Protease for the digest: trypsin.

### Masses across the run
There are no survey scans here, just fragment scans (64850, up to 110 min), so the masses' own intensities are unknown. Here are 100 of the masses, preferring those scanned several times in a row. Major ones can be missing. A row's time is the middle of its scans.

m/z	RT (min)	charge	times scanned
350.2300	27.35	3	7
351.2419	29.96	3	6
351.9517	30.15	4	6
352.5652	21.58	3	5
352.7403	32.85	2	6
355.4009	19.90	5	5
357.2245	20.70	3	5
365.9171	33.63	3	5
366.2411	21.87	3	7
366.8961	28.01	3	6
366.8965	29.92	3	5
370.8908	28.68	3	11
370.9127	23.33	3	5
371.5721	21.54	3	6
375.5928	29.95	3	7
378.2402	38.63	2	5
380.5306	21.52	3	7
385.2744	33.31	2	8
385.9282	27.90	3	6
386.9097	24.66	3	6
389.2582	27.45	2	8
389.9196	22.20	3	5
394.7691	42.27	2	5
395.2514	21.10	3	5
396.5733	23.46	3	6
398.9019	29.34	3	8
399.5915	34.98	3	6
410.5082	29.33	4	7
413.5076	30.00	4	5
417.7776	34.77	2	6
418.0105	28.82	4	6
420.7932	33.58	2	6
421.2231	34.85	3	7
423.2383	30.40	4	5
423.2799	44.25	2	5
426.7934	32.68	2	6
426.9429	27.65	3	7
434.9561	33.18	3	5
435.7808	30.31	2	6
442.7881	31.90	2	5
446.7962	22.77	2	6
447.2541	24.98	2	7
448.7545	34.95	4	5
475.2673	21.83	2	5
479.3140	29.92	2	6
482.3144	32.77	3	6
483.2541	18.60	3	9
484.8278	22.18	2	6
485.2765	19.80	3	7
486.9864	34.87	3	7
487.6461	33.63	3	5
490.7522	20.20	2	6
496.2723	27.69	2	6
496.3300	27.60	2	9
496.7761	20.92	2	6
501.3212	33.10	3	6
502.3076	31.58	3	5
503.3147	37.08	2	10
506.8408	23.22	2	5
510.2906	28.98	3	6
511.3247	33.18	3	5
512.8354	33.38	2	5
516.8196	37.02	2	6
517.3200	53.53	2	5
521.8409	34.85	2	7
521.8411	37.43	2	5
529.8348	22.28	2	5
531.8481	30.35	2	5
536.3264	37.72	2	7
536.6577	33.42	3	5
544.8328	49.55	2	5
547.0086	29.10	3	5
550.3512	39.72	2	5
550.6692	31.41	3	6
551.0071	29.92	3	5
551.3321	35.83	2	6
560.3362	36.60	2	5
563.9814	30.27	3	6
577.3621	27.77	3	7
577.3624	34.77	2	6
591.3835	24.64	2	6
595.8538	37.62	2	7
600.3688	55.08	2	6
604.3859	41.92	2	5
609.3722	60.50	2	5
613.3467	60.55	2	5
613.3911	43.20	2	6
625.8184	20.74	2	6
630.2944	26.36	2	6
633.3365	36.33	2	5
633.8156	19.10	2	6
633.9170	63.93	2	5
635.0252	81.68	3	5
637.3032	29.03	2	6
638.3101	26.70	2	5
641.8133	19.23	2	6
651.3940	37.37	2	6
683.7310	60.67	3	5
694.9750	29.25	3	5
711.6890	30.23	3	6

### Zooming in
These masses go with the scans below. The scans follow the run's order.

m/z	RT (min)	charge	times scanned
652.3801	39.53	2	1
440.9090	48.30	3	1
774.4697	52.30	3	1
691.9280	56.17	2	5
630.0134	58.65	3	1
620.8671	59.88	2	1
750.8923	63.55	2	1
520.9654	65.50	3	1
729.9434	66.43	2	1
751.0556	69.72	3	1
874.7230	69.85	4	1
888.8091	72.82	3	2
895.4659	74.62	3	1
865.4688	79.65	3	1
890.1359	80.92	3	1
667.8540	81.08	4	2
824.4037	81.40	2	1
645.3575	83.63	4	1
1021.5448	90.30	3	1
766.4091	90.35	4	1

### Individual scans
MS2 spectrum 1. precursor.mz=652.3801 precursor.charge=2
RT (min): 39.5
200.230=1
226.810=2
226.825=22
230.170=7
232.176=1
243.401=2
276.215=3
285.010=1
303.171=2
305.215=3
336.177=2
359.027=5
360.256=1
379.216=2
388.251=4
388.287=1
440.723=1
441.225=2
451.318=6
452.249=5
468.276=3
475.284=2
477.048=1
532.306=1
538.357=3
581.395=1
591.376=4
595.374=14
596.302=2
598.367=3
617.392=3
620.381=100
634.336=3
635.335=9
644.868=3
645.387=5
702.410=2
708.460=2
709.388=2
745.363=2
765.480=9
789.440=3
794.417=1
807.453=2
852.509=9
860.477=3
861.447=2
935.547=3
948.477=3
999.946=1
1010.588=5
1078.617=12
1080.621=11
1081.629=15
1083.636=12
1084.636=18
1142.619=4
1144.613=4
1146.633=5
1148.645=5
Likeliest peptide: [TMTpro]-M[Oxidation]SGIGSK[TMTpro] (high)
Assigned peaks: 305.215 [intact tag], 451.318 [y1], 452.249 [b1], 475.284 [b2-CH4SO], 532.306 [b3-CH4SO], 538.357 [y2], 595.374 [y3], 596.302 [b3], 620.381 [parent-CH4SO²⁺], 645.387 [b4-CH4SO], 702.410 [b5-CH4SO], 708.460 [y4], 709.388 [b4], 765.480 [y5], 789.440 [b6-CH4SO], 852.509 [y6]

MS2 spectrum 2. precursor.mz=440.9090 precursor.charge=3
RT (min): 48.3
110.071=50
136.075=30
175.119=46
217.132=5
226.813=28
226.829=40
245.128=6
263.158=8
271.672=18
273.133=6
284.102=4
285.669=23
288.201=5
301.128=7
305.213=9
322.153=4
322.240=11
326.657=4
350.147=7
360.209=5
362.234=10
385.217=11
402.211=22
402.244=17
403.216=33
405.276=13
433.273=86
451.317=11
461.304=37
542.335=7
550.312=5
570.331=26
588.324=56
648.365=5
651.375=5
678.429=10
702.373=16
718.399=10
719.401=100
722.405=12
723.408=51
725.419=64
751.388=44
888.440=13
Likeliest peptide: [TMTpro]-QHYWNLR (very high)
Assigned peaks: 110.071 [immonium H], 136.075 [immonium Y], 175.119 [y1], 273.133 [int. HY-CO], 285.669 [b2²⁺], 288.201 [y2], 301.128 [int. HY], 305.213 [intact tag], 322.153 [int. YW-CO], 350.147 [int. YW], 385.217 [y3-NH3], 402.244 [y3], 405.276 [a1], 433.273 [b1], 542.335 [a2], 570.331 [b2], 588.324 [y4], 751.388 [y5], 888.440 [y6]

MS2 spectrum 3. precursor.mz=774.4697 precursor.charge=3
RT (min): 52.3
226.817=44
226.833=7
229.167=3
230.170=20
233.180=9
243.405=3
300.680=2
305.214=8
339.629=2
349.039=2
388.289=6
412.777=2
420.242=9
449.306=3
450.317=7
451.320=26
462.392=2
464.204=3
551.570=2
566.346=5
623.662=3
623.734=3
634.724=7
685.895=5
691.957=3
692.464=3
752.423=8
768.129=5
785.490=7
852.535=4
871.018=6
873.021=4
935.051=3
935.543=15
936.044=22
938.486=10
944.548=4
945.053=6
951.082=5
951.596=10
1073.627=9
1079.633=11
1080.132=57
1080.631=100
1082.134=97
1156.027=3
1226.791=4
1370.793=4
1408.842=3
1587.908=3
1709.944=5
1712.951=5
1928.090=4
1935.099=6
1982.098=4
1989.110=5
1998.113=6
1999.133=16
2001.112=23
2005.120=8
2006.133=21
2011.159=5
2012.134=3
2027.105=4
Likeliest peptide: [TMTpro]-DK[TMTpro]VK[TMTpro]GEWDK[TMTpro] (very high)
Assigned peaks: 305.214 [intact tag], 420.242 [b1], 451.320 [y1], 566.346 [y2], 634.724 [y8³⁺], 685.895 [y6²⁺], 692.464 [b4²⁺], 752.423 [y3], 785.490 [b6²⁺], 852.535 [b2], 936.044 [b8²⁺], 938.486 [y5], 951.596 [b3], 1370.793 [y6]

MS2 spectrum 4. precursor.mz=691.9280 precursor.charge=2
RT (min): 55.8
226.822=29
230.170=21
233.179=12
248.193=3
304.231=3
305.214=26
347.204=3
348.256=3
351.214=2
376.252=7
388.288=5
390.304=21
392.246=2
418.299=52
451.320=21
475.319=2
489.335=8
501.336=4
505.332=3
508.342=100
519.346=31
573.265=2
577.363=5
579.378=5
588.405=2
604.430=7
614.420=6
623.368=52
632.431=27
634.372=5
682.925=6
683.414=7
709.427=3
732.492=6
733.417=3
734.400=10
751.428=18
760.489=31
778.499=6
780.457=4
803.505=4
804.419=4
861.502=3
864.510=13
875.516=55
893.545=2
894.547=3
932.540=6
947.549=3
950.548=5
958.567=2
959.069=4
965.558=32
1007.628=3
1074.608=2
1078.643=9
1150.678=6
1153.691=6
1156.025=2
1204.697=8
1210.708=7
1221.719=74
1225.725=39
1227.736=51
Likeliest peptide: [TMTpro]-ITINGEK[TMTpro] (low) / [TMTpro]-ITLNGEK[TMTpro] (very low)
Assigned peaks (best match): 305.214 [intact tag], 390.304 [a1], 418.299 [b1], 451.320 [y1], 501.336 [b2-H2O], 519.346 [b2], 604.430 [a3], 614.420 [b3-H2O], 632.431 [b3], 682.925 [parent-H2O²⁺], 683.414 [parent-NH3²⁺], 733.417 [y4-H2O], 734.400 [y4-NH3], 751.428 [y4], 864.510 [y5], 932.540 [b6], 947.549 [y6-H2O], 965.558 [y6]

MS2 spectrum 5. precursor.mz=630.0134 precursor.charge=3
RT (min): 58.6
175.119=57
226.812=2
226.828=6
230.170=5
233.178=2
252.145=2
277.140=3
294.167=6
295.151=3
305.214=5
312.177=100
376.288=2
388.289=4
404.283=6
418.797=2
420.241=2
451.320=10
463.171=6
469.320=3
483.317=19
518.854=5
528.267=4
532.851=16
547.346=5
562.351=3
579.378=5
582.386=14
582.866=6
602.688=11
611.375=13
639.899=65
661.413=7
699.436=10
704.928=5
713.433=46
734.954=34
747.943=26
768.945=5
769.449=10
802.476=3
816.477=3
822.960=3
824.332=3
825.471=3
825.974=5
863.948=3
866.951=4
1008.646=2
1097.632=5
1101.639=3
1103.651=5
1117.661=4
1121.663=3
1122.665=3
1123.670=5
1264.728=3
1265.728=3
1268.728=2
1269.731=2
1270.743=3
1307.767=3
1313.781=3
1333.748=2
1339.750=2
Likeliest peptide: [TMTpro]-VK[TMTpro]EVVDFC[Trioxidation]HR (high)
Assigned peaks: 175.119 [y1], 294.167 [y2-H2O], 295.151 [y2-NH3], 305.214 [intact tag], 312.177 [y2], 376.288 [a1], 404.283 [b1], 418.797 [b2²⁺], 463.171 [y3], 483.317 [b3²⁺], 532.851 [b4²⁺], 562.351 [int. K[TMTpro]E], 582.386 [b5²⁺], 639.899 [b6²⁺], 713.433 [b7²⁺], 824.332 [y6]

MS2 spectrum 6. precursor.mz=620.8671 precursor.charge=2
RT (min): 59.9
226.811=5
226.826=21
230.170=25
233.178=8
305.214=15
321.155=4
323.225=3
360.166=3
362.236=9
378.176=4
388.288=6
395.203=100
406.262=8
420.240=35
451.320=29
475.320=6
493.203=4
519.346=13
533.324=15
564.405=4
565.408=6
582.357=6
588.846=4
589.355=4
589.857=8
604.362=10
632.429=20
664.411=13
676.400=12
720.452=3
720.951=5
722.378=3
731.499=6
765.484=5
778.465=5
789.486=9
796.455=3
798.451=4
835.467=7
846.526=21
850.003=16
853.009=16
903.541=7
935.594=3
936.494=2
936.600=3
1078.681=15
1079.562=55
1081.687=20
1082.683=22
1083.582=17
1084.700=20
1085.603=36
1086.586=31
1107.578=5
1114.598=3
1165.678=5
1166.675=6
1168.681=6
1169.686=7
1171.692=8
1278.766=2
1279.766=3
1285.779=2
Likeliest peptide: [TMTpro]-TLIVDGYR (very high)
Assigned peaks: 305.214 [intact tag], 321.155 [y2-NH3], 378.176 [y3-NH3], 395.203 [y3], 406.262 [b1], 493.203 [y4-NH3], 519.346 [b2], 632.429 [b3], 722.378 [y6], 731.499 [b4], 835.467 [y7], 846.526 [b5], 903.541 [b6]

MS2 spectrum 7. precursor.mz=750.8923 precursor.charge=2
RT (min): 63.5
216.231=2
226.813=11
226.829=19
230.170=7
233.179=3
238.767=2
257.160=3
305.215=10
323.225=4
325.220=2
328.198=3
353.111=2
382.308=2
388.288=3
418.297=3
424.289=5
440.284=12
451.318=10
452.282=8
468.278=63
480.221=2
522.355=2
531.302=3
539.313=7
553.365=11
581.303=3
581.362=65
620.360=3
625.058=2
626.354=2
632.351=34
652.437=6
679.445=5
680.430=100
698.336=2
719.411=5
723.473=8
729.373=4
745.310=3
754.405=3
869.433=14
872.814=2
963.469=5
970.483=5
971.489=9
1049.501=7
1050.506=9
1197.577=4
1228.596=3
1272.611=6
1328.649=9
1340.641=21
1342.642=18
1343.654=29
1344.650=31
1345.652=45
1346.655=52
Likeliest peptide: [TMTpro]-FSSAGDTWAVR (high)
Assigned peaks: 257.160 [y2-NH3], 305.215 [intact tag], 328.198 [y3-NH3], 424.289 [a1], 452.282 [b1], 531.302 [y4], 539.313 [b2], 632.351 [y5], 729.373 [y6-H2O], 754.405 [b5], 869.433 [b6], 970.483 [b7], 1049.501 [y10], 1050.506 [y10+i]

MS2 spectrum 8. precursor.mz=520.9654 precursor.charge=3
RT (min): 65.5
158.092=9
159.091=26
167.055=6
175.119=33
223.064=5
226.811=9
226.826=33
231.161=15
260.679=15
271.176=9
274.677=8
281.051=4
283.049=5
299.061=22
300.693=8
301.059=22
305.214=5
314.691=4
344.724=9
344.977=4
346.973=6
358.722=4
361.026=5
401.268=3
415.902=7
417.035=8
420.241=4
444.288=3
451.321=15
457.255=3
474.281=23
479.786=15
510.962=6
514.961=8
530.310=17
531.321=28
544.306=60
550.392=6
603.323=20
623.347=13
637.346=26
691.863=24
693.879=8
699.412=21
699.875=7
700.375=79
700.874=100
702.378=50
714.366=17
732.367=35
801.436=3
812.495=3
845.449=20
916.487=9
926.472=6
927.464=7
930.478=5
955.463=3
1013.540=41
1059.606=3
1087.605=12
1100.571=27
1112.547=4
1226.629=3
Likeliest peptide: [TMTpro]-RSPAIEEWLR (very high)
Assigned peaks: 158.092 [y1-NH3], 159.091 [immonium W], 175.119 [y1], 231.161 [b1²⁺], 271.176 [y2-NH3], 274.677 [b2²⁺], 305.214 [intact tag], 314.691 [b3-NH3²⁺], 358.722 [b4²⁺], 457.255 [y3-NH3], 474.281 [y3], 479.786 [b6²⁺], 514.961 [parent-H2O³⁺], 531.321 [b2-NH3], 544.306 [b7²⁺], 603.323 [y4], 637.346 [b8²⁺], 699.412 [b4-NH3], 732.367 [y5], 812.495 [b5-NH3], 845.449 [y6], 916.487 [y7], 1013.540 [y8], 1059.606 [a7], 1087.605 [b7], 1100.571 [y9]

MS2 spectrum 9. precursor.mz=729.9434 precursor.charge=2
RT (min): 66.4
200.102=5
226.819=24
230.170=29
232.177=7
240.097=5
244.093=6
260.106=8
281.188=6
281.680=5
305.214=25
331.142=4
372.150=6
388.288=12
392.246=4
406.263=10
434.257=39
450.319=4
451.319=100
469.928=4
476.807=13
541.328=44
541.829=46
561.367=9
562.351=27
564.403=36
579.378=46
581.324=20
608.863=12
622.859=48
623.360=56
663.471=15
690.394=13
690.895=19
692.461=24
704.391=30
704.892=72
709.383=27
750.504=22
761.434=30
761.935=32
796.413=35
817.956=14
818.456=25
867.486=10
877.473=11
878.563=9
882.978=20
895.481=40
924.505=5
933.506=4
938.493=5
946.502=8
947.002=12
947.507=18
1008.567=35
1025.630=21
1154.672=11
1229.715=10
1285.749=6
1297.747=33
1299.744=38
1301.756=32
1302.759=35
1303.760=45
Likeliest peptide: [TMTpro]-EFQSVLK[TMTpro] (very high)
Assigned peaks: 305.214 [intact tag], 406.263 [a1], 434.257 [b1], 451.319 [y1], 564.403 [y2], 581.324 [b2], 663.471 [y3], 709.383 [b3], 750.504 [y4], 796.413 [b4], 867.486 [a5], 877.473 [b5-H2O], 878.563 [y5], 895.481 [b5], 1008.567 [b6], 1025.630 [y6]

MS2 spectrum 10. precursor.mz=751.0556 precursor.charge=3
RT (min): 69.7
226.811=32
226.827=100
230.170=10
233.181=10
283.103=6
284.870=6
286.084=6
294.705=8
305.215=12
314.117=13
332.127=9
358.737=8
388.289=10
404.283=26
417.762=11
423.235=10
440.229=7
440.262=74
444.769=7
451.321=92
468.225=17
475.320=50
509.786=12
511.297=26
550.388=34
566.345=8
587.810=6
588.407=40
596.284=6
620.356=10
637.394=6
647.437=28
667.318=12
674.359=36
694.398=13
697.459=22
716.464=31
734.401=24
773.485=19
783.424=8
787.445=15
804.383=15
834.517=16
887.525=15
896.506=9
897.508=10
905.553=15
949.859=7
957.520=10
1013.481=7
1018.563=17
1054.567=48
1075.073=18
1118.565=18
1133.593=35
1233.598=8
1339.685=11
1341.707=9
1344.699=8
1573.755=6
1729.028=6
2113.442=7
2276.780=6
Likeliest peptide: [TMTpro]-VALQGNMDPSM[Oxidation]LYAPPAR (very high)
Assigned peaks: 305.215 [intact tag], 314.117 [int. PSM[Oxidation]-H2O], 332.127 [int. PSM[Oxidation]], 404.283 [b1], 423.235 [y4-NH3], 440.262 [y4], 475.320 [b2], 511.297 [y5], 588.407 [b3], 674.359 [y6], 716.464 [b4], 773.485 [b5], 787.445 [y7], 887.525 [b6], 957.520 [y9-CH4SO], 1018.563 [b7], 1054.567 [y10-CH4SO], 1118.565 [y10], 1133.593 [b8], 1233.598 [y11]

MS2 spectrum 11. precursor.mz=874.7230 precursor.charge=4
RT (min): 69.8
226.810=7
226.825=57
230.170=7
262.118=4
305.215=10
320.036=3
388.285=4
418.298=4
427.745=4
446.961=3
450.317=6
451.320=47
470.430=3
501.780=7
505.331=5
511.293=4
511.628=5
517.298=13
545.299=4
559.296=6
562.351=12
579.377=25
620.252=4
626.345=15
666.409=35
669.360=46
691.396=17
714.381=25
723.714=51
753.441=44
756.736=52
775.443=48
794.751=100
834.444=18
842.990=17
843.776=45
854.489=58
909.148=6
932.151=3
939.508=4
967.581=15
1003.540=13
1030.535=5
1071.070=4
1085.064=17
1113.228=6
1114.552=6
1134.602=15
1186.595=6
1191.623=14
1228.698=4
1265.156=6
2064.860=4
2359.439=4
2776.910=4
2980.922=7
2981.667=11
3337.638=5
Likeliest peptide: [TMTpro]-TVADTTHSK[TMTpro]PTEEYVNFLTSSQK[TMTpro] (very high)
Assigned peaks: 262.118 [int. NF], 305.215 [intact tag], 427.745 [y5²⁺], 451.320 [y1], 505.331 [b2], 517.298 [b9³⁺], 559.296 [b8²⁺], 562.351 [y2-NH3], 579.377 [y2], 620.252 [int. PTEEY], 626.345 [b12³⁺], 666.409 [y3], 669.360 [b13³⁺], 691.396 [b4], 723.714 [b14³⁺], 753.441 [y4], 756.736 [b15³⁺], 775.443 [b9²⁺], 794.751 [b16³⁺], 843.776 [b17³⁺], 854.489 [y5], 967.581 [y6], 1003.540 [b13²⁺], 1085.064 [b14²⁺], 1134.602 [b15²⁺], 1191.623 [b16²⁺], 1265.156 [b17²⁺]

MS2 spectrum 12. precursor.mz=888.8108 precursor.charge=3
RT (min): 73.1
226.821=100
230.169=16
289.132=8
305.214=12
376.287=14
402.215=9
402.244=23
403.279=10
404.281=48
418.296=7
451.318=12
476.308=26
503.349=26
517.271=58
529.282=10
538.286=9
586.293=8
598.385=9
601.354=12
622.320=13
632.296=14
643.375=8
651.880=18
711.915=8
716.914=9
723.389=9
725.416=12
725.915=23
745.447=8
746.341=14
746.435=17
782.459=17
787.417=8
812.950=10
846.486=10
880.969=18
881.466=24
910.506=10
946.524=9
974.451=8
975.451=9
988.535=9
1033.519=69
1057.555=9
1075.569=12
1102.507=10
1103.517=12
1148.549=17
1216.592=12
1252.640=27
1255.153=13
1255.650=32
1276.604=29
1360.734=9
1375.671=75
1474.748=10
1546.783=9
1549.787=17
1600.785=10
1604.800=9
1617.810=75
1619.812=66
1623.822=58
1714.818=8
Likeliest peptide: [TMTpro]-K[TMTpro]VDYSTFLQEVNN[Deamidated]DQVR (very high)
Assigned peaks: 305.214 [intact tag], 402.244 [y3], 476.308 [b3²⁺], 517.271 [y4], 601.354 [b5²⁺], 632.296 [y5], 651.880 [b6²⁺], 725.416 [b7²⁺], 746.341 [y6], 910.506 [b10²⁺], 974.451 [y8], 975.451 [y8+i], 1102.507 [y9], 1103.517 [y9+i]

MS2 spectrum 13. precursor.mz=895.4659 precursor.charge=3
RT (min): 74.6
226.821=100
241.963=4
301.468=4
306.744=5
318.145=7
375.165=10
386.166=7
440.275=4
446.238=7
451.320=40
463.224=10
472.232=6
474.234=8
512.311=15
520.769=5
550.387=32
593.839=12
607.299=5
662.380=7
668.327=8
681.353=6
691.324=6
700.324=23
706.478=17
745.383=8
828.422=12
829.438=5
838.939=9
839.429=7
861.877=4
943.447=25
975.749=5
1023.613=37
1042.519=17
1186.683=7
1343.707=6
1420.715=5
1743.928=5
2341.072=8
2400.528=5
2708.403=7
Likeliest peptide: [TMTpro]-M[Oxidation]QTFDVGDNAVYPGYGVVK[TMTpro] (very high)
Assigned peaks: 318.145 [int. YPG], 375.165 [int. PGYG], 386.166 [int. VGDN], 451.320 [y1], 474.234 [int. PGYGV], 512.311 [y7²⁺], 550.387 [y2], 593.839 [y8²⁺], 681.353 [b3], 706.478 [y4], 828.422 [b4], 943.447 [b5], 1023.613 [y7], 1042.519 [b6], 1186.683 [y8]

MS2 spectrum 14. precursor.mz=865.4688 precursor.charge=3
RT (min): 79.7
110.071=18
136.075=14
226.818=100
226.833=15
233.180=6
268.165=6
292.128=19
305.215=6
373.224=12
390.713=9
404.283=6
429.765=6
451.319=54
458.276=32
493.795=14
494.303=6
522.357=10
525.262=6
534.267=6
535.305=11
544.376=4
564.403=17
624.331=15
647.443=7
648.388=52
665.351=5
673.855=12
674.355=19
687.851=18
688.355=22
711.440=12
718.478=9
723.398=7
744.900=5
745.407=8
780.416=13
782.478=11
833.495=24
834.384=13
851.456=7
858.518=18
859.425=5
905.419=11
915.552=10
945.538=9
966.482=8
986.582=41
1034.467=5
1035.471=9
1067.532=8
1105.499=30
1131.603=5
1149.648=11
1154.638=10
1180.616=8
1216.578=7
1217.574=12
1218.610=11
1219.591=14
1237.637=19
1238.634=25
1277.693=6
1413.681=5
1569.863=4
Likeliest peptide: [TMTpro]-TELPIGAYQVSGEYAM[Oxidation]IK[TMTpro] (moderate) / [TMTpro]-TELPLGAYQVSGEYAM[Oxidation]IK[TMTpro] (very low)
Assigned peaks (best match): 136.075 [immonium Y], 268.165 [int. PIG], 292.128 [int. GAY], 305.215 [intact tag], 451.319 [y1], 535.305 [b2], 564.403 [y2], 647.443 [y3-CH4SO], 648.388 [b3], 711.440 [y3], 718.478 [y4-CH4SO], 782.478 [y4], 858.518 [b5], 915.552 [b6], 945.538 [y5], 986.582 [b7], 1131.603 [y7], 1149.648 [b8], 1154.638 [y8-CH4SO], 1277.693 [b9]

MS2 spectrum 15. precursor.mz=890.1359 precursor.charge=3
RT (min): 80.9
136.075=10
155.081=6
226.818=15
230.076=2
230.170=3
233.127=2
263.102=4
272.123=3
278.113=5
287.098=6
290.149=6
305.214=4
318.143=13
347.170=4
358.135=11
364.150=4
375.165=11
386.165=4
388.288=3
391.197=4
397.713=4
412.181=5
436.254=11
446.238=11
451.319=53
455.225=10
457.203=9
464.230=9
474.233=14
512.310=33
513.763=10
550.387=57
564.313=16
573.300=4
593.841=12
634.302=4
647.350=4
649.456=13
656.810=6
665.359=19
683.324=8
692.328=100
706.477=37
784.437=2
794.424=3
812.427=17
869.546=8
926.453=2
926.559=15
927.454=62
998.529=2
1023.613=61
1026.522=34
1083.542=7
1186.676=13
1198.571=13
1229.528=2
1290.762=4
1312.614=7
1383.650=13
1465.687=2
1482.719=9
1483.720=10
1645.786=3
Relative to scan 13, the neutral mass is about 15.99 Da lighter. Recurring here: scan 13's y1, y2, y4, y7, y7²⁺, y8 and y8²⁺. Moved by the same mass: scan 13's b3 to 665.359, b4 to 812.427, b5 to 927.454, b6 to 1026.522.
Likeliest peptide: [TMTpro]-MQTFDVGDNAVYPGYGVVK[TMTpro] (very high)
Assigned peaks: 136.075 [immonium Y], 155.081 [int. PG], 230.076 [int. DN], 263.102 [int. FD], 272.123 [int. DVG], 278.113 [int. GYG], 287.098 [int. GDN], 305.214 [intact tag], 318.143 [int. YPG], 358.135 [int. GDNA], 364.150 [int. TFD], 375.165 [int. PGYG], 386.165 [int. VGDN], 436.254 [b1], 451.319 [y1], 474.233 [int. PGYGV], 512.310 [y7²⁺], 550.387 [y2], 564.313 [b2], 573.300 [int. PGYGVV], 593.841 [y8²⁺], 647.350 [b3-H2O], 649.456 [y3], 665.359 [b3], 706.477 [y4], 784.437 [a4], 794.424 [b4-H2O], 812.427 [b4], 869.546 [y5], 926.559 [y6], 927.454 [b5], 998.529 [a6], 1023.613 [y7], 1026.522 [b6], 1083.542 [b7], 1186.676 [y8], 1198.571 [b8], 1312.614 [b9], 1383.650 [b10], 1465.687 [b11-NH3], 1482.719 [b11], 1483.720 [b11+i], 1645.786 [b12]

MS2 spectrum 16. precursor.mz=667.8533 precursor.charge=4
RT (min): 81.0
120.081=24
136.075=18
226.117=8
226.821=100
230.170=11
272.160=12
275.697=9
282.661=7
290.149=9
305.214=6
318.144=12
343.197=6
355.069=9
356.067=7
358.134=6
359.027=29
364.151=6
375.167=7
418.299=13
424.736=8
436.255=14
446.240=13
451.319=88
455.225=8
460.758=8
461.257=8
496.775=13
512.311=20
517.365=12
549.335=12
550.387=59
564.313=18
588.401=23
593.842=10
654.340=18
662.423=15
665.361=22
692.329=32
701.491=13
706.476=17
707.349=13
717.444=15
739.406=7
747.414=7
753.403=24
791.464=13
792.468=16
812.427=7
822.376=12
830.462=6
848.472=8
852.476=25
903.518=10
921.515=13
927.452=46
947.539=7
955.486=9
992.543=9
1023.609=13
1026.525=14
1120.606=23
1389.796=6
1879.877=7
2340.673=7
The same neutral mass as scan 15, in a different charge state and at about the same time. The peaks in common include that scan's b5, b6, y1, y2, y4, y7, y7²⁺ and y8²⁺.
Likeliest peptide: [TMTpro]-MQTFDVGDNAVYPGYGVVK[TMTpro] (very high)
Assigned peaks: 120.081 [immonium F], 136.075 [immonium Y], 275.697 [y2²⁺], 305.214 [intact tag], 318.144 [int. YPG], 358.134 [int. GDNA], 364.151 [int. TFD], 375.167 [int. PGYG], 436.255 [b1], 451.319 [y1], 512.311 [y7²⁺], 550.387 [y2], 564.313 [b2], 593.842 [y8²⁺], 665.361 [b3], 706.476 [y4], 812.427 [b4], 927.452 [b5], 1023.609 [y7], 1026.525 [b6]
Likely interfering peptide: [TMTpro]-IVAITDTYDAMTTQR [z=3] - 517.365 [b2], 588.401 [b3], 701.491 [b4], 707.349 [y6], 822.376 [y7]

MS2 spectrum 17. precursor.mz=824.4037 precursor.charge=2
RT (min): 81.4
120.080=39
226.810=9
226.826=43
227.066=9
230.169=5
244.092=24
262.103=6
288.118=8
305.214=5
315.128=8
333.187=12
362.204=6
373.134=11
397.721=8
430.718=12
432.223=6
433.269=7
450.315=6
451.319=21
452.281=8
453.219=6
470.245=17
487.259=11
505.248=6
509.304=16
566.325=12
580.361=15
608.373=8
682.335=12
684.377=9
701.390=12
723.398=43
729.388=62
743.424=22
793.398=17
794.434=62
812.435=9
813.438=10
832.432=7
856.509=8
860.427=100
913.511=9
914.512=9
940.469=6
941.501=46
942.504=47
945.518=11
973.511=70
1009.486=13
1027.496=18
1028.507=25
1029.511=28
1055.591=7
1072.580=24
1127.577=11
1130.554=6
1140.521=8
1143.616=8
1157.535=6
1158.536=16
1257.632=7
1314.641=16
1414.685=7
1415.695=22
Likeliest peptide: [TMTpro]-GFGYMLVANEEN (very high)
Assigned peaks: 120.080 [immonium F], 244.092 [y2-H2O], 262.103 [y2], 305.214 [intact tag], 315.128 [int. ANE], 373.134 [y3-H2O], 509.304 [b2], 566.325 [b3], 701.390 [a4], 729.388 [b4], 832.432 [a5], 860.427 [b5], 945.518 [a6], 973.511 [b6], 1072.580 [b7], 1143.616 [b8]
Likely interfering peptide: [TMTpro]-FGVDAFITGEVSEQTIHSAR [z=3] - 333.187 [y3], 470.245 [y4], 608.373 [b3], 684.377 [y6], 723.398 [b4], 794.434 [b5], 812.435 [y7], 941.501 [b6], 1028.507 [y9], 1127.577 [y10], 1414.685 [y13]

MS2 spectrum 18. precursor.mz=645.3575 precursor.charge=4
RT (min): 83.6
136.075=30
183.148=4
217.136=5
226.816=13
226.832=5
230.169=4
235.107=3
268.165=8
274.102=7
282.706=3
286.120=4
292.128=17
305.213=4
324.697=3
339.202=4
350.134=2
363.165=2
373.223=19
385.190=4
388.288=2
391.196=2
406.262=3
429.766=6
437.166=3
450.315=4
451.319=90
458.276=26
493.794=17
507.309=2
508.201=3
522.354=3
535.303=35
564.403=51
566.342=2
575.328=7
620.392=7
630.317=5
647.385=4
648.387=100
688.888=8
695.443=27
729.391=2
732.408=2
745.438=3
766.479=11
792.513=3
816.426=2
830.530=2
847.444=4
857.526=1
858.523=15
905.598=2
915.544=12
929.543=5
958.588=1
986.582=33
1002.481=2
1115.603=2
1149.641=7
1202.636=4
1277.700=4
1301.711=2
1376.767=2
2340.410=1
Likeliest peptide: [TMTpro]-TELPIGAYQVSGEYAMIK[TMTpro] (moderate) / [TMTpro]-TELPLGAYQVSGEYAMIK[TMTpro] (very low)
Assigned peaks (best match): 136.075 [immonium Y], 235.107 [int. AY], 268.165 [int. PIG], 274.102 [int. SGE], 282.706 [y2²⁺], 292.128 [int. YQ], 305.213 [intact tag], 339.202 [int. PIGA], 350.134 [int. GEY], 363.165 [int. AYQ], 391.196 [int. YQV], 406.262 [b1], 437.166 [int. SGEY], 451.319 [y1], 507.309 [a2], 535.303 [b2], 564.403 [y2], 620.392 [a3], 648.387 [b3], 695.443 [y3], 745.438 [b4], 766.479 [y4], 830.530 [a5], 858.523 [b5], 915.544 [b6], 929.543 [y5], 958.588 [a7], 986.582 [b7], 1115.603 [y7], 1149.641 [b8], 1202.636 [y8], 1277.700 [b9], 1301.711 [y9], 1376.767 [b10]

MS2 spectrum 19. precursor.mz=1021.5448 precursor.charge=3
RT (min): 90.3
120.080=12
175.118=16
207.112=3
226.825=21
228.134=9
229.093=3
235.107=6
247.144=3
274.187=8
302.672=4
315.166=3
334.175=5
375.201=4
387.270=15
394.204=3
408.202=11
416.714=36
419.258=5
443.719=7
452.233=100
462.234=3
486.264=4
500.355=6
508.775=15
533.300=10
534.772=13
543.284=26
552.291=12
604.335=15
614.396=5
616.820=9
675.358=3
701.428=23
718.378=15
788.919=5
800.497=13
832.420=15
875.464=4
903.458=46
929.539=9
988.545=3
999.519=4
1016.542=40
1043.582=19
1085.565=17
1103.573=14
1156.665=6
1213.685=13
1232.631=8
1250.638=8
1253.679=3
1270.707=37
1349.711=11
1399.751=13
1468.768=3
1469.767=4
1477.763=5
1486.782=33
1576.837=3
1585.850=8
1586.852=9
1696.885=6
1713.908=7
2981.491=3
Likeliest peptide: [TMTpro]-NNANNAISFVQVSEGGLNEVSNILVR (very high)
Assigned peaks: 120.080 [immonium F], 175.118 [y1], 207.112 [int. SF-CO], 228.134 [int. VQ], 229.093 [int. NN], 235.107 [int. SF], 247.144 [int. FV], 274.187 [y2], 315.166 [int. QVS], 334.175 [int. SFV], 375.201 [int. FVQ], 387.270 [y3], 419.258 [b1], 462.234 [int. SFVQ], 500.355 [y4], 533.300 [b2], 604.335 [b3], 614.396 [y5], 701.428 [y6], 718.378 [b4], 800.497 [y7], 832.420 [b5], 875.464 [a6], 903.458 [b6], 929.539 [y8], 988.545 [a7], 999.519 [b7-NH3], 1016.542 [b7], 1043.582 [y9], 1085.565 [b8-H2O], 1103.573 [b8], 1156.665 [y10], 1213.685 [y11], 1232.631 [b9-H2O], 1250.638 [b9], 1253.679 [y12-NH3], 1270.707 [y12], 1349.711 [b10], 1399.751 [y13], 1468.768 [y14-H2O], 1469.767 [y14-NH3], 1477.763 [b11], 1486.782 [y14], 1576.837 [b12], 1585.850 [y15], 1586.852 [y15+i], 1696.885 [y16-NH3], 1713.908 [y16]

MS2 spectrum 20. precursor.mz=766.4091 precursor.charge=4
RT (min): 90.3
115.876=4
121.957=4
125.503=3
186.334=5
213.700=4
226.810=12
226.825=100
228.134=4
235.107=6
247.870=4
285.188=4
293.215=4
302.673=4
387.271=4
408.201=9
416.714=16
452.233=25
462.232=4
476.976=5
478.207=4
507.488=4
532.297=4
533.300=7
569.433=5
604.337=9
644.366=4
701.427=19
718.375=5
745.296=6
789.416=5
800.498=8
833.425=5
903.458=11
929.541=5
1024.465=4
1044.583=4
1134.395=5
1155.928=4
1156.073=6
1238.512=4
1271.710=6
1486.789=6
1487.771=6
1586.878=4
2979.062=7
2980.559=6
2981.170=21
Same neutral mass as scan 19, at another charge and at about the same time. The peaks in common include scan 19's b3, b4, b6, y3, y6, y7, y8 and y14.
Likeliest peptide: [TMTpro]-NNANNAISFVQVSEGGLNEVSNILVR (high)
Assigned peaks: 387.271 [y3], 533.300 [b2], 604.337 [b3], 701.427 [y6], 718.375 [b4], 800.498 [y7], 903.458 [b6], 929.541 [y8], 1486.789 [y14]

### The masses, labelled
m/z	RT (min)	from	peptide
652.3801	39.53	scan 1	[TMTpro]-M[Oxidation]SGIGSK[TMTpro]
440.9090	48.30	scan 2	[TMTpro]-QHYWNLR
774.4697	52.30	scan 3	[TMTpro]-DK[TMTpro]VK[TMTpro]GEWDK[TMTpro]
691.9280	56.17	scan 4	[TMTpro]-ITINGEK[TMTpro] (uncertain)
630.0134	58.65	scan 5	[TMTpro]-VK[TMTpro]EVVDFC[Trioxidation]HR
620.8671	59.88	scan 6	[TMTpro]-TLIVDGYR
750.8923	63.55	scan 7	[TMTpro]-FSSAGDTWAVR
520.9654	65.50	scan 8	[TMTpro]-RSPAIEEWLR
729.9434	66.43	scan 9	[TMTpro]-EFQSVLK[TMTpro]
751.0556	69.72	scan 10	[TMTpro]-VALQGNMDPSM[Oxidation]LYAPPAR
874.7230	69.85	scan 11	[TMTpro]-TVADTTHSK[TMTpro]PTEEYVNFLTSSQK[TMTpro]
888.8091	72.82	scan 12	[TMTpro]-K[TMTpro]VDYSTFLQEVNN[Deamidated]DQVR
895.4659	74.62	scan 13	[TMTpro]-M[Oxidation]QTFDVGDNAVYPGYGVVK[TMTpro]
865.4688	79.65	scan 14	[TMTpro]-TELPIGAYQVSGEYAM[Oxidation]IK[TMTpro] (I or L uncertain)
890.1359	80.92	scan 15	[TMTpro]-MQTFDVGDNAVYPGYGVVK[TMTpro]
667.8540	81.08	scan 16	[TMTpro]-MQTFDVGDNAVYPGYGVVK[TMTpro]
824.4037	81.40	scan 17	[TMTpro]-GFGYMLVANEEN
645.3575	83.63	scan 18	[TMTpro]-TELPIGAYQVSGEYAMIK[TMTpro] (I or L uncertain)
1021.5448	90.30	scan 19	[TMTpro]-NNANNAISFVQVSEGGLNEVSNILVR
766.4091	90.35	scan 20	[TMTpro]-NNANNAISFVQVSEGGLNEVSNILVR